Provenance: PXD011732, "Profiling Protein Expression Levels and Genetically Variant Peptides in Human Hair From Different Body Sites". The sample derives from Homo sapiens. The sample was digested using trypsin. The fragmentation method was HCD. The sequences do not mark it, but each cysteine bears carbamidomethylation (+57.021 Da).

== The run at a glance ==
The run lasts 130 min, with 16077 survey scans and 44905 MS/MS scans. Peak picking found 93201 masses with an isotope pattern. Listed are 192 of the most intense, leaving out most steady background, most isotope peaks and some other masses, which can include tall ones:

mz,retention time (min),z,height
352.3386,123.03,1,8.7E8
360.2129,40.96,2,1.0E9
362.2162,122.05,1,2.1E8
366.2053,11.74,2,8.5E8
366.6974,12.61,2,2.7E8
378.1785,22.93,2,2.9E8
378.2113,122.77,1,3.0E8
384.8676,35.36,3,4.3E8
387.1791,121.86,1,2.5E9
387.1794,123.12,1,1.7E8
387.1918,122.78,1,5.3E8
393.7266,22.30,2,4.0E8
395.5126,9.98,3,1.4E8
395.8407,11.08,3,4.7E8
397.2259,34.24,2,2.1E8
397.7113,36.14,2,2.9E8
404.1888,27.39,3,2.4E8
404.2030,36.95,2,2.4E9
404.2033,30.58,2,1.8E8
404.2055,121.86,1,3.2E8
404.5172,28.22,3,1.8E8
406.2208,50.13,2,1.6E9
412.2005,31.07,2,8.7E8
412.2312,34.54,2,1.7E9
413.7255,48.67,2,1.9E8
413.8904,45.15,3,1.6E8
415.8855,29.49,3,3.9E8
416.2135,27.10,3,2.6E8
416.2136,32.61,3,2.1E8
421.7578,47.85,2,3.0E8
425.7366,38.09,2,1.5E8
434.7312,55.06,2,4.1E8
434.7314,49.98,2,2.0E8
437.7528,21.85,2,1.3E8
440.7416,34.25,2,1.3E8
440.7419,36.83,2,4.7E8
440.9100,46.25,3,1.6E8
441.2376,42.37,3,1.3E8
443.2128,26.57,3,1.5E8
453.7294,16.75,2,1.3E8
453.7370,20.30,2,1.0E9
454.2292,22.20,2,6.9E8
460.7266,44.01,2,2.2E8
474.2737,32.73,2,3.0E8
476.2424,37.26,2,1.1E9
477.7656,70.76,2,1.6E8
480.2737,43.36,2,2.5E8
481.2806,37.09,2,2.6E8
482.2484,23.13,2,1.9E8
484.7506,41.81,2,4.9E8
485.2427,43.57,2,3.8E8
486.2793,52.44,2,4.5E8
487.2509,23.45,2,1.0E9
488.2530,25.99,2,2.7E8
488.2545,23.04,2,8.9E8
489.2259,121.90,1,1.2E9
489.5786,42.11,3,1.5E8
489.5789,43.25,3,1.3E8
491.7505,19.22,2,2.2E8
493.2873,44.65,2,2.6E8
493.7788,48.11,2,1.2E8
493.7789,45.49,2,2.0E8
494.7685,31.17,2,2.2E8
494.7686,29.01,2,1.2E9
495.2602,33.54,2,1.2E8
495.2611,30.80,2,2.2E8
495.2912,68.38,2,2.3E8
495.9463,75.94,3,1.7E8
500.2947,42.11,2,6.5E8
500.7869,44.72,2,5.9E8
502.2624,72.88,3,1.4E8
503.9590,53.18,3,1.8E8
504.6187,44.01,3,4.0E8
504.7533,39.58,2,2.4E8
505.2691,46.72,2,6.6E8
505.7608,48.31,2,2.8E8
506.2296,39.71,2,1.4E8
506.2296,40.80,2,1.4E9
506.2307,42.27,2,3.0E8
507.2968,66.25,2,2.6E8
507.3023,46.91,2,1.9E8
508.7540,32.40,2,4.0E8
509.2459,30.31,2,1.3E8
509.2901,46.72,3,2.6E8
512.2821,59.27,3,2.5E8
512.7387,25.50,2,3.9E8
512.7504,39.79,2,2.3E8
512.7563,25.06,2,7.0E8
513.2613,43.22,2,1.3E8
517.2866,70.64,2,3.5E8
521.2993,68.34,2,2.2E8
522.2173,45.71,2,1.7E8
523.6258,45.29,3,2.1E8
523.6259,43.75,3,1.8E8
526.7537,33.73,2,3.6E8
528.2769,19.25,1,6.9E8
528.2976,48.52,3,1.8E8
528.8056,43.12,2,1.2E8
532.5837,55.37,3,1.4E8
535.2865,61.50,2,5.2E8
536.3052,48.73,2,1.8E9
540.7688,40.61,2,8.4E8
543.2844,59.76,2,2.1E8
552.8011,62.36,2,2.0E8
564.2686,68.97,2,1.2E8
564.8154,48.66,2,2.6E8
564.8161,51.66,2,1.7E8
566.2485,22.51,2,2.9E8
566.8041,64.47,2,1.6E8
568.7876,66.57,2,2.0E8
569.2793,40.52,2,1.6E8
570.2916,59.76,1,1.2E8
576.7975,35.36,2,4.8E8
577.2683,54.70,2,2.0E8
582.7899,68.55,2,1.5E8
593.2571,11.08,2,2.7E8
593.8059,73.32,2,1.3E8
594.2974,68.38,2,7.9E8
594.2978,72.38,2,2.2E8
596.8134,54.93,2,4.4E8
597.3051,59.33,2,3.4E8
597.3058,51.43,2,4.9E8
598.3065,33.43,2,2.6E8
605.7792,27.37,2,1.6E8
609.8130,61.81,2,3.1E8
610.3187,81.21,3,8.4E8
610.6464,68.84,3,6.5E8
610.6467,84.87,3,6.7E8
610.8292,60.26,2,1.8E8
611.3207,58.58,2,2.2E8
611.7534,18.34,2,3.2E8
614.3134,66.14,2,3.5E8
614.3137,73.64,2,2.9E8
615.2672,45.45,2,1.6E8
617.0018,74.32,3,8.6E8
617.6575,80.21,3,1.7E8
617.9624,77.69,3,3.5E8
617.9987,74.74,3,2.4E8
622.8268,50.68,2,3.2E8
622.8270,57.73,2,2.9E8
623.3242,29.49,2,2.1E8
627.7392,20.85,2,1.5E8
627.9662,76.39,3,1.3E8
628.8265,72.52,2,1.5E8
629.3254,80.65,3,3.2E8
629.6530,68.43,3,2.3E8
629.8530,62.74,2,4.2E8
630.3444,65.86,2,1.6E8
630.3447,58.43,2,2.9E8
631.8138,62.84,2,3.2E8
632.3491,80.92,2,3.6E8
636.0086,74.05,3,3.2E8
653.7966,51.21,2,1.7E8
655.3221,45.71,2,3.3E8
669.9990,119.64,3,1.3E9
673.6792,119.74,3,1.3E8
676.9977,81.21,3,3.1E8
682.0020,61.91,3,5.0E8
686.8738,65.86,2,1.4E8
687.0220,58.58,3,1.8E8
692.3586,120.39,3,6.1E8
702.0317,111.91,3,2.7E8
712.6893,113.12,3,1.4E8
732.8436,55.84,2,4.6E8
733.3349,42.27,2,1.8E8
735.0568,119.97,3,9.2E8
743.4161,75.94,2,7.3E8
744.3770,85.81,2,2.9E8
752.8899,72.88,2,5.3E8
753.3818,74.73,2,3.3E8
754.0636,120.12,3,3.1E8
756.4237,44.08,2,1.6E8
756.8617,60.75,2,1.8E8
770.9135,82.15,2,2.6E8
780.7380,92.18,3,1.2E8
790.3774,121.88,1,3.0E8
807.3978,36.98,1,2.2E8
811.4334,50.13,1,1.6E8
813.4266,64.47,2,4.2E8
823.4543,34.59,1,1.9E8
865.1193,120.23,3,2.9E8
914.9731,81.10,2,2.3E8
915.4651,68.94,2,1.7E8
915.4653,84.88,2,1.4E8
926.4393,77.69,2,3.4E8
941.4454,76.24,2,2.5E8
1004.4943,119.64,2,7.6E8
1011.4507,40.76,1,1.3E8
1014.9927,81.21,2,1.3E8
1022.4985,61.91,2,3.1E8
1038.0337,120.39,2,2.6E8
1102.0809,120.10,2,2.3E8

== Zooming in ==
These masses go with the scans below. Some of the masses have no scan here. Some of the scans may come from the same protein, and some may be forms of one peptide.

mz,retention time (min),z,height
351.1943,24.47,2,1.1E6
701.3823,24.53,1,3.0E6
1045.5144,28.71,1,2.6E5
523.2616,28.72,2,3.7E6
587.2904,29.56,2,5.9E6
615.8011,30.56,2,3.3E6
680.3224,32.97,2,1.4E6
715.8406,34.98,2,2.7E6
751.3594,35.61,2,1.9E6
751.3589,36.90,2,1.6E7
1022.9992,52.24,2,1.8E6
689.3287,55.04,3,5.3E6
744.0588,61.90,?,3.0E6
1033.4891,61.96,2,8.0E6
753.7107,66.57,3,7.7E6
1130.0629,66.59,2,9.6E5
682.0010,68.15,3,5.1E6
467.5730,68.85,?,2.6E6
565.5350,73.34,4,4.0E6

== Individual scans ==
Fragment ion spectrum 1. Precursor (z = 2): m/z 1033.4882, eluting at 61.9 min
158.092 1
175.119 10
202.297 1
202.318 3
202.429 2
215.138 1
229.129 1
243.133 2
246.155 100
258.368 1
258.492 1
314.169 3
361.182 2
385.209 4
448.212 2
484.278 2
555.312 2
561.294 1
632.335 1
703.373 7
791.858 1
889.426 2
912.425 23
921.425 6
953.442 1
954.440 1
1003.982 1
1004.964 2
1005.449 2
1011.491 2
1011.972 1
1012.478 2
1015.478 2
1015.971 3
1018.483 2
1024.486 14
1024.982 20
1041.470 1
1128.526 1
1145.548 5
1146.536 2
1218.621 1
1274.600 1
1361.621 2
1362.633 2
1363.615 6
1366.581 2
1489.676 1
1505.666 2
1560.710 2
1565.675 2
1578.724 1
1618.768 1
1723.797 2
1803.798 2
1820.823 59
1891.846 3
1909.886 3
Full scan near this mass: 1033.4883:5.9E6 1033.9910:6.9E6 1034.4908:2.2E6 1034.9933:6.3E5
Assignment: no reliable match

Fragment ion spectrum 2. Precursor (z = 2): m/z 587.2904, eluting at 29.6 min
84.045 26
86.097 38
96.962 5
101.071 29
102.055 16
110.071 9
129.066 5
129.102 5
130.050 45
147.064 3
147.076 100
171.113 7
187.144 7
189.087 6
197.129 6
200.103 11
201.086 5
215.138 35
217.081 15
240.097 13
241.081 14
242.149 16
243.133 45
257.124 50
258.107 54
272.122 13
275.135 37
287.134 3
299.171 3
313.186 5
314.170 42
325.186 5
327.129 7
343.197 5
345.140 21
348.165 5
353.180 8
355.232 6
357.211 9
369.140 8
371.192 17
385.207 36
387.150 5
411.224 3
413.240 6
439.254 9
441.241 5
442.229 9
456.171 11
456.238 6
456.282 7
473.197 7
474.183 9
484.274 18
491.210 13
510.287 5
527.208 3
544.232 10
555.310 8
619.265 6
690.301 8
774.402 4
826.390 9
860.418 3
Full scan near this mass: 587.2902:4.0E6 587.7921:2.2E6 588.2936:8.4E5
Assignment: LEAAVAQSEQQ
Confidence: firm
Runners-up: none
Peak identities:
| m/z | ion |
|---|---|
| 147.076 | y(1) |
| 275.135 | y(2) |
| 491.210 | y(4) |
| 619.265 | y(5) |
| 690.301 | y(6) |
| 243.133 | b(2) |
| 314.170 | b(3) |
| 385.207 | b(4) |
| 484.274 | b(5) |
| 555.310 | b(6) |
| 129.066 | y(1)-H2O |
| 130.050 | y(1)-NH3 |
| 257.124 | y(2)-H2O |
| 258.107 | y(2)-NH3 |
| 387.150 | y(3)-NH3 |
| 473.197 | y(4)-H2O |
| 474.183 | y(4)-NH3 |
| 215.138 | a(2) |
| 357.211 | a(4) |
| 456.282 | a(5) |
| 171.113 | int. AV |
| 189.087 | int. SE-CO |
| 200.103 | int. AQ |
| 201.086 | int. EA |
| 217.081 | int. SE |
| 242.149 | int. AAV |
| 272.122 | int. EAA |
| 287.134 | int. AQS |
| 299.171 | int. VAQ |
| 313.186 | int. AAVA |
| 327.129 | int. QSE-H2O |
| 345.140 | int. QSE |
| 371.192 | int. EAAV |
| 84.045 | Imm-E-H2O |
| 86.097 | Imm-L/I |
| 101.071 | Imm-Q |
| 102.055 | Imm-E |

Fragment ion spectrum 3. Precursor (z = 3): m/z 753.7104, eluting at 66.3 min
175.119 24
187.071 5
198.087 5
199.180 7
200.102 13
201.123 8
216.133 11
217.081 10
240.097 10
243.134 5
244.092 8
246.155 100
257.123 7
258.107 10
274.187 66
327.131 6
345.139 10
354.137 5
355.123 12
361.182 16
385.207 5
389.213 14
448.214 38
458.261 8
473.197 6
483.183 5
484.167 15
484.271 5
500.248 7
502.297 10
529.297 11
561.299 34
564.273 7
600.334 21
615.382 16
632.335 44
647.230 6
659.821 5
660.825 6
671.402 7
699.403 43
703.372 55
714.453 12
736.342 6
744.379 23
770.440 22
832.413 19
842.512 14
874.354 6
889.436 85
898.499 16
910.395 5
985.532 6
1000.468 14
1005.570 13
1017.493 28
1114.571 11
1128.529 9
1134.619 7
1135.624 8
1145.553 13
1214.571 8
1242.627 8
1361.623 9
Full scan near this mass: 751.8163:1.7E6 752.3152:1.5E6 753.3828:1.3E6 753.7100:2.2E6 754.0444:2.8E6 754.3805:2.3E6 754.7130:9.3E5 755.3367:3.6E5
Assignment: SKLEAAVAQSEQQGEAALSDAR
Confidence: firm
Runners-up: none
Peak identities:
| m/z | ion |
|---|---|
| 175.119 | y(1) |
| 246.155 | y(2) |
| 361.182 | y(3) |
| 448.214 | y(4) |
| 561.299 | y(5) |
| 632.335 | y(6) |
| 703.372 | y(7) |
| 832.413 | y(8) |
| 889.436 | y(9) |
| 1017.493 | y(10) |
| 1145.553 | y(11) |
| 1361.623 | y(13) |
| 216.133 | b(2) |
| 458.261 | b(4) |
| 529.297 | b(5) |
| 600.334 | b(6) |
| 699.403 | b(7) |
| 770.440 | b(8) |
| 898.499 | b(9) |
| 985.532 | b(10) |
| 1114.571 | b(11) |
| 1242.627 | b(12) |
| 1000.468 | y(10)-NH3 |
| 500.248 | y(10)-H2O++ |
| 1128.529 | y(11)-NH3 |
| 564.273 | y(11)-H2O++ |
| 736.342 | y(14)-H2O++ |
| 187.071 | int. GE |
| 200.102 | int. AQ |
| 201.123 | int. LS |
| 217.081 | int. SE |
| 240.097 | int. EQ-H2O |
| 243.134 | int. LE |
| 257.123 | int. QQ |
| 258.107 | int. EQ |
| 327.131 | int. QSE-H2O |
| 345.139 | int. QSE |
| 385.207 | int. LEAA |
| 473.197 | int. QSEQ |

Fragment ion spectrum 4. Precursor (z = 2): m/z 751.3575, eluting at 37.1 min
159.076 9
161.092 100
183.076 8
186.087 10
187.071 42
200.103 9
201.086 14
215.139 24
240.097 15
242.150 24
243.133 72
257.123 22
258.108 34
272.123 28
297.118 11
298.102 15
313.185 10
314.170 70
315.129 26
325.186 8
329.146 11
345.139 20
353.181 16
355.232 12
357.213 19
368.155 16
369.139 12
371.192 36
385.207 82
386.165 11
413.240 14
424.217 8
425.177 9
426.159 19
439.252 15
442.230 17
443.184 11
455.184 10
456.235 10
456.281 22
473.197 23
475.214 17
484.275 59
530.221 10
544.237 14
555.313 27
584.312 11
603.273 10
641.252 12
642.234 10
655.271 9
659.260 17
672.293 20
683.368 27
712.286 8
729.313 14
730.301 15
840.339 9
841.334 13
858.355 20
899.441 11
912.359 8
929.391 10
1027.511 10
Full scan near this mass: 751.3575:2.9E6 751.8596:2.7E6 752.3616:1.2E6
Compared with scan 2, the neutral mass is about 328.13 Da heavier. Recurring here: that scan's b(2), b(3), b(4), b(5) and b(6). Shifted by that mass: scan 2's y(1) to 475.214 (y(5) here), y(2) to 603.273 (y(6) here).
Assignment: LEAAVAQSEQQGEAA
Confidence: firm
Runners-up: none
Peak identities:
| m/z | ion |
|---|---|
| 161.092 | y(2) |
| 475.214 | y(5) |
| 603.273 | y(6) |
| 243.133 | b(2) |
| 314.170 | b(3) |
| 385.207 | b(4) |
| 484.275 | b(5) |
| 555.313 | b(6) |
| 683.368 | b(7) |
| 899.441 | b(9) |
| 1027.511 | b(10) |
| 272.123 | y(3)-H2O |
| 329.146 | y(4)-H2O |
| 929.391 | y(9)-H2O |
| 215.139 | a(2) |
| 357.213 | a(4) |
| 456.281 | a(5) |
| 159.076 | int. GE-CO |
| 183.076 | int. EA-H2O |
| 186.087 | int. QG |
| 187.071 | int. GE |
| 200.103 | int. AQ |
| 201.086 | int. EA |
| 240.097 | int. EQ-H2O |
| 242.150 | int. AAV |
| 257.123 | int. QQ |
| 258.108 | int. EQ |
| 297.118 | int. QGE-H2O |
| 313.185 | int. AAVA |
| 315.129 | int. QGE |
| 345.139 | int. QSE |
| 368.155 | int. EQQ-H2O |
| 371.192 | int. EAAV |
| 386.165 | int. EQQ |
| 473.197 | int. QSEQ |

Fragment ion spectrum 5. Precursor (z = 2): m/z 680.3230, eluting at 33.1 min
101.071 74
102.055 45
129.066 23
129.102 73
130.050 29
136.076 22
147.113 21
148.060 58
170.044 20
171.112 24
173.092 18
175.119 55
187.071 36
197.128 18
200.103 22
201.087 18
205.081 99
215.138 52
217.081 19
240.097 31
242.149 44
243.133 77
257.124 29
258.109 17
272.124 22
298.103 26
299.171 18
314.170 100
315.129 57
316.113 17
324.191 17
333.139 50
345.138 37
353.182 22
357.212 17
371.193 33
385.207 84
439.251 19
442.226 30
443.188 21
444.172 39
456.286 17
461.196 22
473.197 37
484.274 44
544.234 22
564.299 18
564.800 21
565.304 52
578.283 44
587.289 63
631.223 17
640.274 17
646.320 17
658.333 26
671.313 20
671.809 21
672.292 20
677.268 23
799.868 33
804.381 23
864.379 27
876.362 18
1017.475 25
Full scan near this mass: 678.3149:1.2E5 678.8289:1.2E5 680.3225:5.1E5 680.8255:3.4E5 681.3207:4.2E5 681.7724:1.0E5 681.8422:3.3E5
Compared with scan 4, the neutral mass is about 142.07 Da lighter. Recurring here: scan 4's b(2), b(3), b(4) and b(5). Moved by the same mass: that scan's y(5) to 333.139 (y(3) here), y(6) to 461.196 (y(4) here).
Assignment: LEAAVAQSEQQGE
Confidence: firm
Runners-up: none
Peak identities:
| m/z | ion |
|---|---|
| 148.060 | y(1) |
| 205.081 | y(2) |
| 333.139 | y(3) |
| 461.196 | y(4) |
| 677.268 | y(6) |
| 876.362 | y(8) |
| 243.133 | b(2) |
| 314.170 | b(3) |
| 385.207 | b(4) |
| 484.274 | b(5) |
| 130.050 | y(1)-H2O |
| 187.071 | y(2)-H2O |
| 315.129 | y(3)-H2O |
| 316.113 | y(3)-NH3 |
| 443.188 | y(4)-H2O |
| 444.172 | y(4)-NH3 |
| 215.138 | a(2) |
| 357.212 | a(4) |
| 671.313 | precursor-H2O++ |
| 671.809 | precursor-NH3++ |
| 171.112 | int. AV |
| 173.092 | int. EA-CO |
| 200.103 | int. AQ |
| 201.087 | int. EA |
| 217.081 | int. SE |
| 240.097 | int. EQ-H2O |
| 242.149 | int. AAV |
| 257.124 | int. QQ |
| 258.109 | int. EQ |
| 272.124 | int. EAA |
| 299.171 | int. VAQ |
| 345.138 | int. QSE |
| 371.193 | int. EAAV |
| 473.197 | int. QSEQ |
| 101.071 | Imm-Q |
| 102.055 | Imm-E |

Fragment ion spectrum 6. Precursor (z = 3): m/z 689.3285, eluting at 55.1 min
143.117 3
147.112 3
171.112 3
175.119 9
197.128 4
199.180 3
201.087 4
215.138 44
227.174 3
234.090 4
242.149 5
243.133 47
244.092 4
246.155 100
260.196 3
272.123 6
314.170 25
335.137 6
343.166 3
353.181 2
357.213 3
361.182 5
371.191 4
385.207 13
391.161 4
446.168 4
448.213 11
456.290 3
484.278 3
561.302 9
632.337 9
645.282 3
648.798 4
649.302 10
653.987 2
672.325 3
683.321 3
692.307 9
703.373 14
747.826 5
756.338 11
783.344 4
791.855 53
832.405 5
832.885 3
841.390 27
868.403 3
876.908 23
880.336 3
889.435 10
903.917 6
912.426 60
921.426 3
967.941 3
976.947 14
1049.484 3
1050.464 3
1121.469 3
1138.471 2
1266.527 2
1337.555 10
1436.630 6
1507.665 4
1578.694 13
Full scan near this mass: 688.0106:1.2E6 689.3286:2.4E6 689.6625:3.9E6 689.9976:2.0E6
Against scan 3, the neutral mass is about 193.15 Da lighter. Shared peaks include scan 3's y(1), y(2), y(3), y(4), y(5), y(6), y(7) and y(9). Moved by the same mass: scan 3's b(11) to 921.426 (b(9) here), b(12) to 1049.484 (b(10) here).
Assignment: LEAAVAQSEQQGEAALSDAR with a sodium ion in place of a proton (+21.982 Da); the site is not settled
Confidence: good
Runners-up: none
Peak identities:
| m/z | ion |
|---|---|
| 175.119 | y(1) |
| 246.155 | y(2) |
| 361.182 | y(3) |
| 448.213 | y(4) |
| 561.302 | y(5) |
| 632.337 | y(6) |
| 703.373 | y(7) |
| 889.435 | y(9) |
| 648.798 | y(12)++ |
| 692.307 | y(13)++ |
| 756.338 | y(14)++ |
| 791.855 | y(15)++ |
| 841.390 | y(16)++ |
| 876.908 | y(17)++ |
| 912.426 | y(18)++ |
| 976.947 | y(19)++ |
| 243.133 | b(2) |
| 314.170 | b(3) |
| 385.207 | b(4) |
| 484.278 | b(5) |
| 921.426 | b(9) |
| 1049.484 | b(10) |
| 747.826 | y(14)-NH3++ |
| 783.344 | y(15)-NH3++ |
| 903.917 | y(18)-NH3++ |
| 967.941 | y(19)-H2O++ |
| 215.138 | a(2) |
| 357.213 | a(4) |
| 683.321 | precursor-H2O+++ |
| 143.117 | int. AV-CO |
| 171.112 | int. AV |
| 201.087 | int. EA |
| 242.149 | int. AAV |
| 272.123 | int. EAA |
| 371.191 | int. EAAV |

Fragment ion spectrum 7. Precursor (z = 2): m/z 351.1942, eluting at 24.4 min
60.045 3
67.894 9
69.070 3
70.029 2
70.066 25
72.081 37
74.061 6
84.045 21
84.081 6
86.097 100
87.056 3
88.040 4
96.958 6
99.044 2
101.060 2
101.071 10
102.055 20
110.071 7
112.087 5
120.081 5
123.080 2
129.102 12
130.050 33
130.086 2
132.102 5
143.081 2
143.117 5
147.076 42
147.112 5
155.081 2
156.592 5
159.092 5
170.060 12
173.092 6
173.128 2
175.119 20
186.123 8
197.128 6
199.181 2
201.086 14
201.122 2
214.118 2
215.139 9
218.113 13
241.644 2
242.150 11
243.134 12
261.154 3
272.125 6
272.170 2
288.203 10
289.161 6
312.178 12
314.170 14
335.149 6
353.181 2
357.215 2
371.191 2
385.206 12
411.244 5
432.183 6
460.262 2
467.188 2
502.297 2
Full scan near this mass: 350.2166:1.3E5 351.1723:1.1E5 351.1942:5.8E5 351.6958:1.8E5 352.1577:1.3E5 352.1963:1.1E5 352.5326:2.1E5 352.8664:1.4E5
Against scan 2, the neutral mass is about 472.19 Da lighter. The peaks in common include scan 2's b(2), b(3), b(4) and y(1). Moved by the same mass: that scan's y(6) to 218.113 (y(2) here).
Assignment: LEAAVAQ
Confidence: good
Runners-up: none
Peak identities:
| m/z | ion |
|---|---|
| 147.076 | y(1) |
| 218.113 | y(2) |
| 243.134 | b(2) |
| 314.170 | b(3) |
| 385.206 | b(4) |
| 130.050 | y(1)-NH3 |
| 201.086 | y(2)-NH3 |
| 371.191 | y(4)-NH3 |
| 215.139 | a(2) |
| 357.215 | a(4) |
| 143.081 | int. AA |
| 242.150 | int. AAV |
| 272.125 | int. EAA |
| 72.081 | Imm-V |
| 84.045 | Imm-E-H2O |
| 86.097 | Imm-L/I |
| 101.071 | Imm-Q |
| 102.055 | Imm-E |

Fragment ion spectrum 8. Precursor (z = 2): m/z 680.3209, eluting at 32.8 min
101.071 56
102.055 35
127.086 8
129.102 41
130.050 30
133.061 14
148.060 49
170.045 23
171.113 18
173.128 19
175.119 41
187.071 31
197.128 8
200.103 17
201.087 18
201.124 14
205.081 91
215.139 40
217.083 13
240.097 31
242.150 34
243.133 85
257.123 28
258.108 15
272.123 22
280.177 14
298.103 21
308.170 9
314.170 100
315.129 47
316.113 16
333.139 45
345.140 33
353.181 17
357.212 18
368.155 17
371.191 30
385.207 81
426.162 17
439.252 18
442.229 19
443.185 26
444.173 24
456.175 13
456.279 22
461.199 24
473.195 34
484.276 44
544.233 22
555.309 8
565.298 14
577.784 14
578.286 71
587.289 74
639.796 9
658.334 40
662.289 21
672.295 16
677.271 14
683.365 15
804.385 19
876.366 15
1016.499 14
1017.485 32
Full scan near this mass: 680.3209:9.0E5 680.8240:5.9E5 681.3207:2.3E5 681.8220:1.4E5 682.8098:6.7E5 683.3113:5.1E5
The same precursor as scan 5 and at about the same time. The peaks in common include that scan's b(4), b(5), y(1), y(2), y(3), y(4), y(6) and y(8).
Assignment: LEAAVAQSEQQGE
Confidence: firm
Runners-up: none
Peak identities:
| m/z | ion |
|---|---|
| 148.060 | y(1) |
| 205.081 | y(2) |
| 333.139 | y(3) |
| 461.199 | y(4) |
| 677.271 | y(6) |
| 876.366 | y(8) |
| 243.133 | b(2) |
| 314.170 | b(3) |
| 385.207 | b(4) |
| 484.276 | b(5) |
| 555.309 | b(6) |
| 683.365 | b(7) |
| 130.050 | y(1)-H2O |
| 187.071 | y(2)-H2O |
| 315.129 | y(3)-H2O |
| 316.113 | y(3)-NH3 |
| 443.185 | y(4)-H2O |
| 444.173 | y(4)-NH3 |
| 215.139 | a(2) |
| 357.212 | a(4) |
| 456.279 | a(5) |
| 171.113 | int. AV |
| 200.103 | int. AQ |
| 201.087 | int. EA |
| 217.083 | int. SE |
| 240.097 | int. EQ-H2O |
| 242.150 | int. AAV |
| 257.123 | int. QQ |
| 258.108 | int. EQ |
| 272.123 | int. EAA |
| 345.140 | int. QSE |
| 371.191 | int. EAAV |
| 473.195 | int. QSEQ |
| 101.071 | Imm-Q |
| 102.055 | Imm-E |

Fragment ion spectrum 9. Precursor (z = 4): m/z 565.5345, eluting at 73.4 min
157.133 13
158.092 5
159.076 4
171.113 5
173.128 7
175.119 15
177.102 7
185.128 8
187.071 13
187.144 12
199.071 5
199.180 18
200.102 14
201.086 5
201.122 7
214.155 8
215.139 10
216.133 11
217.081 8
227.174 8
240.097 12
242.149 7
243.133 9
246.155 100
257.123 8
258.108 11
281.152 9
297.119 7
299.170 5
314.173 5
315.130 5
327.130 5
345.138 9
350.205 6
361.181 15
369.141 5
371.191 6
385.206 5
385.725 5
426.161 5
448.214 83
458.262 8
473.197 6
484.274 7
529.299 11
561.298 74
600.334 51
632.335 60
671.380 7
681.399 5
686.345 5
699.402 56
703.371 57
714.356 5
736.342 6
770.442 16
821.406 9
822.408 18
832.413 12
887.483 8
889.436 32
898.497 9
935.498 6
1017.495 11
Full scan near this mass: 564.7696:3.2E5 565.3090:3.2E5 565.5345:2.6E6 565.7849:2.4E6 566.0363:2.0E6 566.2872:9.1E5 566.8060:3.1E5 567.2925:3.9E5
The same neutral mass as scan 3, in a different charge state, but 7 min later. Recurring here: scan 3's y(3), y(4), y(5), y(6), y(7), y(8), y(9) and y(10).
Assignment: SKLEAAVAQSEQQGEAALSDAR
Confidence: firm
Runners-up: none
Peak identities:
| m/z | ion |
|---|---|
| 175.119 | y(1) |
| 246.155 | y(2) |
| 361.181 | y(3) |
| 448.214 | y(4) |
| 561.298 | y(5) |
| 281.152 | y(5)++ |
| 632.335 | y(6) |
| 703.371 | y(7) |
| 832.413 | y(8) |
| 889.436 | y(9) |
| 1017.495 | y(10) |
| 216.133 | b(2) |
| 458.262 | b(4) |
| 529.299 | b(5) |
| 600.334 | b(6) |
| 699.402 | b(7) |
| 350.205 | b(7)++ |
| 770.442 | b(8) |
| 385.725 | b(8)++ |
| 898.497 | b(9) |
| 714.356 | b(14)++ |
| 158.092 | y(1)-NH3 |
| 686.345 | y(7)-NH3 |
| 736.342 | y(14)-H2O++ |
| 157.133 | int. AL-CO |
| 159.076 | int. GE-CO |
| 171.113 | int. AV |
| 173.128 | int. LS-CO |
| 185.128 | int. AL |
| 187.071 | int. GE |
| 199.071 | int. SE-H2O |
| 200.102 | int. AQ |
| 201.086 | int. EA |
| 201.122 | int. LS |
| 215.139 | int. LE-CO |
| 217.081 | int. SE |
| 240.097 | int. EQ-H2O |
| 242.149 | int. AAV |
| 243.133 | int. LE |
| 257.123 | int. QQ |
| 258.108 | int. EQ |
| 297.119 | int. QGE-H2O |
| 299.170 | int. VAQ |
| 314.173 | int. LEA |
| 315.130 | int. QGE |
| 327.130 | int. QSE-H2O |
| 345.138 | int. QSE |
| 371.191 | int. EAAV |
| 385.206 | int. LEAA |
| 473.197 | int. QSEQ |

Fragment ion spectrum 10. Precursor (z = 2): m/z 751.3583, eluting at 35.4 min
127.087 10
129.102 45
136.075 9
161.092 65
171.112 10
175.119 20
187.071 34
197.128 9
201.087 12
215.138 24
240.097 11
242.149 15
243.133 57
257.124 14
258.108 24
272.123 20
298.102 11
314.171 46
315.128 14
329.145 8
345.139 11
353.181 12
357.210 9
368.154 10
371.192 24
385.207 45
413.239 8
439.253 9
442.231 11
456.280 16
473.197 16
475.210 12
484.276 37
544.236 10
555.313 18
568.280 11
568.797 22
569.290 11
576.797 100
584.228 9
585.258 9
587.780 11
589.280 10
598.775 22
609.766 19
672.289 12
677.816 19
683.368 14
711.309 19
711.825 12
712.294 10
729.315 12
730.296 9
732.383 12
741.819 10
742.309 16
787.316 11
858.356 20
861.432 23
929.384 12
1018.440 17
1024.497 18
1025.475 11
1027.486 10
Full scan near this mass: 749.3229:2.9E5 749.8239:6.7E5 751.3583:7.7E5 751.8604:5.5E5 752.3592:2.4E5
The same precursor as scan 4, but 2 min earlier. Recurring here: scan 4's b(2), b(3), b(4), b(5), b(6), b(7), y(2) and y(5).
Assignment: LEAAVAQSEQQGEAA
Confidence: firm
Runners-up: none
Peak identities:
| m/z | ion |
|---|---|
| 161.092 | y(2) |
| 475.210 | y(5) |
| 1018.440 | y(10) |
| 243.133 | b(2) |
| 314.171 | b(3) |
| 385.207 | b(4) |
| 484.276 | b(5) |
| 555.313 | b(6) |
| 683.368 | b(7) |
| 272.123 | y(3)-H2O |
| 329.145 | y(4)-H2O |
| 585.258 | y(6)-H2O |
| 929.384 | y(9)-H2O |
| 215.138 | a(2) |
| 357.210 | a(4) |
| 456.280 | a(5) |
| 240.097 | int. GEA-H2O |
| 242.149 | int. AAV |
| 258.108 | int. GEA |
| 315.128 | int. QGE |
| 345.139 | int. QSE |
| 371.192 | int. EAAV |
| 473.197 | int. QSEQ |

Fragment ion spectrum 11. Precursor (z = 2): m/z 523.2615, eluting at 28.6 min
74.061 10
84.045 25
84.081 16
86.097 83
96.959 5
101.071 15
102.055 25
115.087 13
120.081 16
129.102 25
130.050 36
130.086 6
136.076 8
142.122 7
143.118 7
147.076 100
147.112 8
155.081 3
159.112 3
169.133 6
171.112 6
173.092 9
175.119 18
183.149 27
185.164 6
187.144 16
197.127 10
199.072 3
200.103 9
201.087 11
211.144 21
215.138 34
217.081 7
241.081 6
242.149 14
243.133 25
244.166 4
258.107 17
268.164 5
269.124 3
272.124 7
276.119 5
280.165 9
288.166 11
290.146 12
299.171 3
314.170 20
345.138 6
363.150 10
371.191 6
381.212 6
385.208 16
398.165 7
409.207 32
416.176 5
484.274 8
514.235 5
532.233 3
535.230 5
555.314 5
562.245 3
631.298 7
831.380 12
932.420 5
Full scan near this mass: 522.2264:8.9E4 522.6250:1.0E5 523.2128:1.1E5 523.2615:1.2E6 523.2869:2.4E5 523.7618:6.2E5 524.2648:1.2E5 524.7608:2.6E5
Compared with scan 2, the neutral mass is about 128.06 Da lighter. Recurring here: scan 2's b(2), b(3), b(4), b(5), b(6) and y(1). Moved by the same mass: that scan's y(4) to 363.150 (y(3) here), y(6) to 562.245 (y(5) here).
Assignment: LEAAVAQSEQ
Confidence: firm
Runners-up: none
Peak identities:
| m/z | ion |
|---|---|
| 147.076 | y(1) |
| 276.119 | y(2) |
| 363.150 | y(3) |
| 562.245 | y(5) |
| 243.133 | b(2) |
| 314.170 | b(3) |
| 385.208 | b(4) |
| 484.274 | b(5) |
| 555.314 | b(6) |
| 130.050 | y(1)-NH3 |
| 258.107 | y(2)-H2O |
| 345.138 | y(3)-H2O |
| 215.138 | a(2) |
| 143.118 | int. AV-CO |
| 171.112 | int. AV |
| 173.092 | int. EA-CO |
| 199.072 | int. SE-H2O |
| 200.103 | int. AQ |
| 201.087 | int. EA |
| 217.081 | int. SE |
| 242.149 | int. AAV |
| 272.124 | int. EAA |
| 299.171 | int. VAQ |
| 371.191 | int. EAAV |
| 416.176 | int. AQSE |
| 84.045 | Imm-E-H2O |
| 86.097 | Imm-L/I |
| 101.071 | Imm-Q |
| 102.055 | Imm-E |

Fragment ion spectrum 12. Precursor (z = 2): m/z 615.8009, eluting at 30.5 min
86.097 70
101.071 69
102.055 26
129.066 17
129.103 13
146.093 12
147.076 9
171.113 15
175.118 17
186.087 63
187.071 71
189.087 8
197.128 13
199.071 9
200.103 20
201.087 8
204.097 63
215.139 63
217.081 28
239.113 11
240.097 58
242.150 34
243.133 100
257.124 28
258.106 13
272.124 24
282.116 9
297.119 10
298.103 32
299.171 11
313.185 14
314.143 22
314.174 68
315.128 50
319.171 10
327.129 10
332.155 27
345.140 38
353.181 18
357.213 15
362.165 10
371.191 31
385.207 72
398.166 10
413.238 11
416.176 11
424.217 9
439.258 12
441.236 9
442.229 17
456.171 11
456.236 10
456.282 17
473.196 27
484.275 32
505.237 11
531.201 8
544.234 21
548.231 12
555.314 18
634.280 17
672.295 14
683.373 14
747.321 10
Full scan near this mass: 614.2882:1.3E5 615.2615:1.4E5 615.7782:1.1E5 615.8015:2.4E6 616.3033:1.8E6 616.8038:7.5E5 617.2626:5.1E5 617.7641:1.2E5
Against scan 2, this peptide measures about 57.02 Da heavier. Shared peaks include that scan's b(2), b(3), b(4), b(5) and b(6). Moved by the same mass: that scan's y(1) to 204.097 (y(2) here), y(2) to 332.155 (y(3) here), y(4) to 548.231 (y(5) here), y(6) to 747.321 (y(7) here).
Assignment: LEAAVAQSEQQG
Confidence: firm
Runners-up: none
Peak identities:
| m/z | ion |
|---|---|
| 204.097 | y(2) |
| 332.155 | y(3) |
| 548.231 | y(5) |
| 747.321 | y(7) |
| 243.133 | b(2) |
| 314.174 | b(3) |
| 385.207 | b(4) |
| 484.275 | b(5) |
| 555.314 | b(6) |
| 683.373 | b(7) |
| 186.087 | y(2)-H2O |
| 187.071 | y(2)-NH3 |
| 314.143 | y(3)-H2O |
| 315.128 | y(3)-NH3 |
| 531.201 | y(5)-NH3 |
| 215.139 | a(2) |
| 357.213 | a(4) |
| 456.282 | a(5) |
| 171.113 | int. AV |
| 189.087 | int. SE-CO |
| 199.071 | int. SE-H2O |
| 200.103 | int. AQ |
| 201.087 | int. EA |
| 217.081 | int. SE |
| 240.097 | int. EQ-H2O |
| 242.150 | int. AAV |
| 257.124 | int. QQ |
| 258.106 | int. EQ |
| 272.124 | int. EAA |
| 299.171 | int. VAQ |
| 313.185 | int. AAVA |
| 327.129 | int. QSE-H2O |
| 345.140 | int. QSE |
| 371.191 | int. EAAV |
| 416.176 | int. AQSE |
| 473.196 | int. QSEQ |
| 86.097 | Imm-L/I |
| 101.071 | Imm-Q |
| 102.055 | Imm-E |

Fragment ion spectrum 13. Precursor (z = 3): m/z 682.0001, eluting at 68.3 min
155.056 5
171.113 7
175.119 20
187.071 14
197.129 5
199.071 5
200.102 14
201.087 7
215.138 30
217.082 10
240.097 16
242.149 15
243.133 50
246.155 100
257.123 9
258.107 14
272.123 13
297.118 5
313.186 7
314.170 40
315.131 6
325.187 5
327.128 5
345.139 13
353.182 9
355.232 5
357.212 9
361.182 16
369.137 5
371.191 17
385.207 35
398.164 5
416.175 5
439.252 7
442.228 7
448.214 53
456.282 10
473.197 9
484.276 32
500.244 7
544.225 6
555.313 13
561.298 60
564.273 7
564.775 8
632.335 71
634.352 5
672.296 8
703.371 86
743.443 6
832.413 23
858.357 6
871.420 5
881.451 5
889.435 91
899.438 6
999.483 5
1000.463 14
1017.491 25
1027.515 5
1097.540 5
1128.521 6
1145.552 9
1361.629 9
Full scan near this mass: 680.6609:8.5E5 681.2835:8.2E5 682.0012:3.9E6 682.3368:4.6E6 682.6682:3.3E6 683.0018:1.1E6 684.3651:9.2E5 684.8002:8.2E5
Compared with scan 6, this peptide measures about 21.99 Da lighter. Shared peaks include scan 6's y(1), y(2), y(3), y(4), y(5), y(6), y(7) and y(9). Shifted by that mass: scan 6's b(9) to 899.438.
Assignment: LEAAVAQSEQQGEAALSDAR
Confidence: firm
Runners-up: none
Peak identities:
| m/z | ion |
|---|---|
| 175.119 | y(1) |
| 246.155 | y(2) |
| 361.182 | y(3) |
| 448.214 | y(4) |
| 561.298 | y(5) |
| 632.335 | y(6) |
| 703.371 | y(7) |
| 832.413 | y(8) |
| 889.435 | y(9) |
| 1017.491 | y(10) |
| 1145.552 | y(11) |
| 1361.629 | y(13) |
| 243.133 | b(2) |
| 314.170 | b(3) |
| 385.207 | b(4) |
| 484.276 | b(5) |
| 555.313 | b(6) |
| 899.438 | b(9) |
| 871.420 | y(9)-H2O |
| 999.483 | y(10)-H2O |
| 1000.463 | y(10)-NH3 |
| 500.244 | y(10)-H2O++ |
| 1128.521 | y(11)-NH3 |
| 564.273 | y(11)-H2O++ |
| 215.138 | a(2) |
| 357.212 | a(4) |
| 456.282 | a(5) |
| 171.113 | int. AV |
| 187.071 | int. GE |
| 199.071 | int. SE-H2O |
| 200.102 | int. AQ |
| 201.087 | int. EA |
| 217.082 | int. SE |
| 240.097 | int. EQ-H2O |
| 242.149 | int. AAV |
| 257.123 | int. QQ |
| 258.107 | int. EQ |
| 272.123 | int. EAA |
| 297.118 | int. QGE-H2O |
| 313.186 | int. AAVA |
| 315.131 | int. QGE |
| 327.128 | int. QSE-H2O |
| 345.139 | int. QSE |
| 371.191 | int. EAAV |
| 416.175 | int. AQSE |
| 473.197 | int. QSEQ |
| 564.775 | y(11)-H2O++ isotope |

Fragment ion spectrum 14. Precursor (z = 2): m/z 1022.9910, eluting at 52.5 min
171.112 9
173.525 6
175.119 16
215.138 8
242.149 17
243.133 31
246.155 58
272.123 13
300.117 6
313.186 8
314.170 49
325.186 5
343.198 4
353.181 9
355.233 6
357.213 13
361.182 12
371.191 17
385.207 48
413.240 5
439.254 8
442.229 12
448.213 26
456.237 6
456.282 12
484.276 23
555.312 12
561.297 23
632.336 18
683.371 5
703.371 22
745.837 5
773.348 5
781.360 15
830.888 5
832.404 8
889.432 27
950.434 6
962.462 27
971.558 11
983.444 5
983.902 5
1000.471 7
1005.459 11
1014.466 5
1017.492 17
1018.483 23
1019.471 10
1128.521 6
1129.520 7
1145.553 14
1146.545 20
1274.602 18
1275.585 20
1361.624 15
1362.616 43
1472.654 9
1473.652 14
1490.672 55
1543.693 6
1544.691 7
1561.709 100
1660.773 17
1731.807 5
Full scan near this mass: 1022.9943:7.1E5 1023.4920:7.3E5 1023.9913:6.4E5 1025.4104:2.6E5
Compared with scan 13, the neutral mass is about 0.99 Da heavier. Shared peaks include scan 13's y(2), y(3), y(4), y(5), y(6), y(7), y(9) and y(10). Moved by the same mass: that scan's y(11) to 1146.545, y(13) to 1362.616.
Assignment: LEAAVAQSEQ(+0.98)QGEAALSDAR
Confidence: fair
Runners-up: LEAAVAQSEQQ(+0.98)GEAALSDAR, speculative
Peak identities, taking the likeliest candidate:
| m/z | ion |
|---|---|
| 175.119 | y(1) |
| 246.155 | y(2) |
| 361.182 | y(3) |
| 448.213 | y(4) |
| 561.297 | y(5) |
| 632.336 | y(6) |
| 703.371 | y(7) |
| 889.432 | y(9) |
| 1017.492 | y(10) |
| 1146.545 | y(11) |
| 1275.585 | y(12) |
| 1362.616 | y(13) |
| 1490.672 | y(14) |
| 745.837 | y(14)++ |
| 1561.709 | y(15) |
| 781.360 | y(15)++ |
| 1660.773 | y(16) |
| 830.888 | y(16)++ |
| 1731.807 | y(17) |
| 243.133 | b(2) |
| 314.170 | b(3) |
| 385.207 | b(4) |
| 484.276 | b(5) |
| 555.312 | b(6) |
| 683.371 | b(7) |
| 1000.471 | y(10)-NH3 |
| 1128.521 | y(11)-H2O |
| 1129.520 | y(11)-NH3 |
| 1472.654 | y(14)-H2O |
| 1473.652 | y(14)-NH3 |
| 1543.693 | y(15)-H2O |
| 1544.691 | y(15)-NH3 |
| 215.138 | a(2) |
| 357.213 | a(4) |
| 456.282 | a(5) |
| 1014.466 | precursor-NH3++ |
| 171.112 | int. AV |
| 242.149 | int. AAV |
| 272.123 | int. EAA |
| 313.186 | int. AAVA |
| 343.198 | int. AALS |
| 371.191 | int. EAAV |

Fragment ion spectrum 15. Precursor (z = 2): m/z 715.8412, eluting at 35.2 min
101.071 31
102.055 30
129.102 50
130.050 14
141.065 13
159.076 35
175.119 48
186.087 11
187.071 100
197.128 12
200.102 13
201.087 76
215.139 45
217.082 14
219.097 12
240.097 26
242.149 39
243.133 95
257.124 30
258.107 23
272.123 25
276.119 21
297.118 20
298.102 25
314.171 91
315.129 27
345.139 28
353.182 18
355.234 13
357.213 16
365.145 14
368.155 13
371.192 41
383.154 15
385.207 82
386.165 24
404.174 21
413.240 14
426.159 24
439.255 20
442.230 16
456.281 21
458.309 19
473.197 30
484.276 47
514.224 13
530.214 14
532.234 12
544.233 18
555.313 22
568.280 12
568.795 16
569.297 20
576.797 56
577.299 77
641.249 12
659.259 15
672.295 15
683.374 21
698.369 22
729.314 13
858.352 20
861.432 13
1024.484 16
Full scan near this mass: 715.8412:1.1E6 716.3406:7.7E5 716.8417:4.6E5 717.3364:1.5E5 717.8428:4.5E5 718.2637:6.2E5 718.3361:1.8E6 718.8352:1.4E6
Against scan 4, the neutral mass is about 71.03 Da lighter. Recurring here: that scan's b(2), b(3), b(4), b(5), b(6) and b(7). Moved by the same mass: that scan's y(5) to 404.174 (y(4) here), y(6) to 532.234 (y(5) here).
Assignment: LEAAVAQSEQQGEA
Confidence: firm
Runners-up: none
Peak identities:
| m/z | ion |
|---|---|
| 219.097 | y(2) |
| 276.119 | y(3) |
| 404.174 | y(4) |
| 532.234 | y(5) |
| 243.133 | b(2) |
| 314.171 | b(3) |
| 385.207 | b(4) |
| 484.276 | b(5) |
| 555.313 | b(6) |
| 683.374 | b(7) |
| 201.087 | y(2)-H2O |
| 258.107 | y(3)-H2O |
| 386.165 | y(4)-H2O |
| 514.224 | y(5)-H2O |
| 858.352 | y(8)-H2O |
| 215.139 | a(2) |
| 357.213 | a(4) |
| 456.281 | a(5) |
| 242.149 | int. AAV |
| 272.123 | int. EAA |
| 297.118 | int. QGE-H2O |
| 315.129 | int. QGE |
| 345.139 | int. QSE |
| 371.192 | int. EAAV |
| 473.197 | int. QSEQ |
| 101.071 | Imm-Q |
| 102.055 | Imm-E |

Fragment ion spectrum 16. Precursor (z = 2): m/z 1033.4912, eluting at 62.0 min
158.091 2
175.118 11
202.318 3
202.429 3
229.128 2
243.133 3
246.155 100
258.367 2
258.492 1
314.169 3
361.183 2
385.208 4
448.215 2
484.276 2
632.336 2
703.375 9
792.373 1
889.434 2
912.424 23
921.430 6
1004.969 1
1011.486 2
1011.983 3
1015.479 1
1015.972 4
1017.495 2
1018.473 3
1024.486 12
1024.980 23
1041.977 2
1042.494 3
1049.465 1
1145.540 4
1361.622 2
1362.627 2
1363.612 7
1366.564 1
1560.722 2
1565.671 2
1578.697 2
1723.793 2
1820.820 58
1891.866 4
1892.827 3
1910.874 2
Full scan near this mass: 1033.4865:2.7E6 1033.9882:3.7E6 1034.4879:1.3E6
Assignment: unknown

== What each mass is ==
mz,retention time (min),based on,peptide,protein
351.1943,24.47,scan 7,LEAAVAQ,KRT86 (or a close relative)
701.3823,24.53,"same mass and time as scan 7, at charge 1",LEAAVAQ,KRT86 (or a close relative)
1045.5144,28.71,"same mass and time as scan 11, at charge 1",LEAAVAQSEQ,KRT86 (or a close relative)
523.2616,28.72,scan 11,LEAAVAQSEQ,KRT86 (or a close relative)
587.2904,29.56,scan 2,LEAAVAQSEQQ,KRT86 (or a close relative)
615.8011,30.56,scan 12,LEAAVAQSEQQG,KRT86 (or a close relative)
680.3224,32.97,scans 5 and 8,LEAAVAQSEQQGE,KRT86 (or a close relative)
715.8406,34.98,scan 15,LEAAVAQSEQQGEA,KRT86 (or a close relative)
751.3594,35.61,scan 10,LEAAVAQSEQQGEAA,KRT86 (or a close relative)
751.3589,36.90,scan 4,LEAAVAQSEQQGEAA,KRT86 (or a close relative)
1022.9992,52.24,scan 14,LEAAVAQSEQ(+0.98)QGEAALSDAR (site uncertain),KRT86 (or a close relative)
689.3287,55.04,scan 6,"LEAAVAQSEQQGEAALSDAR plus a sodium ion in place of a proton (+21.982 Da), site not determined",KRT86 (or a close relative)
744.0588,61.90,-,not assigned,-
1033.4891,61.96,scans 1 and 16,not assigned,-
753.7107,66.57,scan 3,SKLEAAVAQSEQQGEAALSDAR,KRT86 (or a close relative)
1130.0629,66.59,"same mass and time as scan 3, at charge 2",SKLEAAVAQSEQQGEAALSDAR,KRT86 (or a close relative)
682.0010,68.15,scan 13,LEAAVAQSEQQGEAALSDAR,KRT86 (or a close relative)
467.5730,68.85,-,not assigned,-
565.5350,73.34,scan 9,SKLEAAVAQSEQQGEAALSDAR,KRT86 (or a close relative)

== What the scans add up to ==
- Scans 2, 3, 4, 5, 6, 7, 8, 9, 10, 11, 12, 13, 14 and 15: 9 peptides of Keratin, type II cuticular Hb6 (KRT86, O43790). These scans cover residues 344-365 of its 486 residues. Each could also come from a close relative.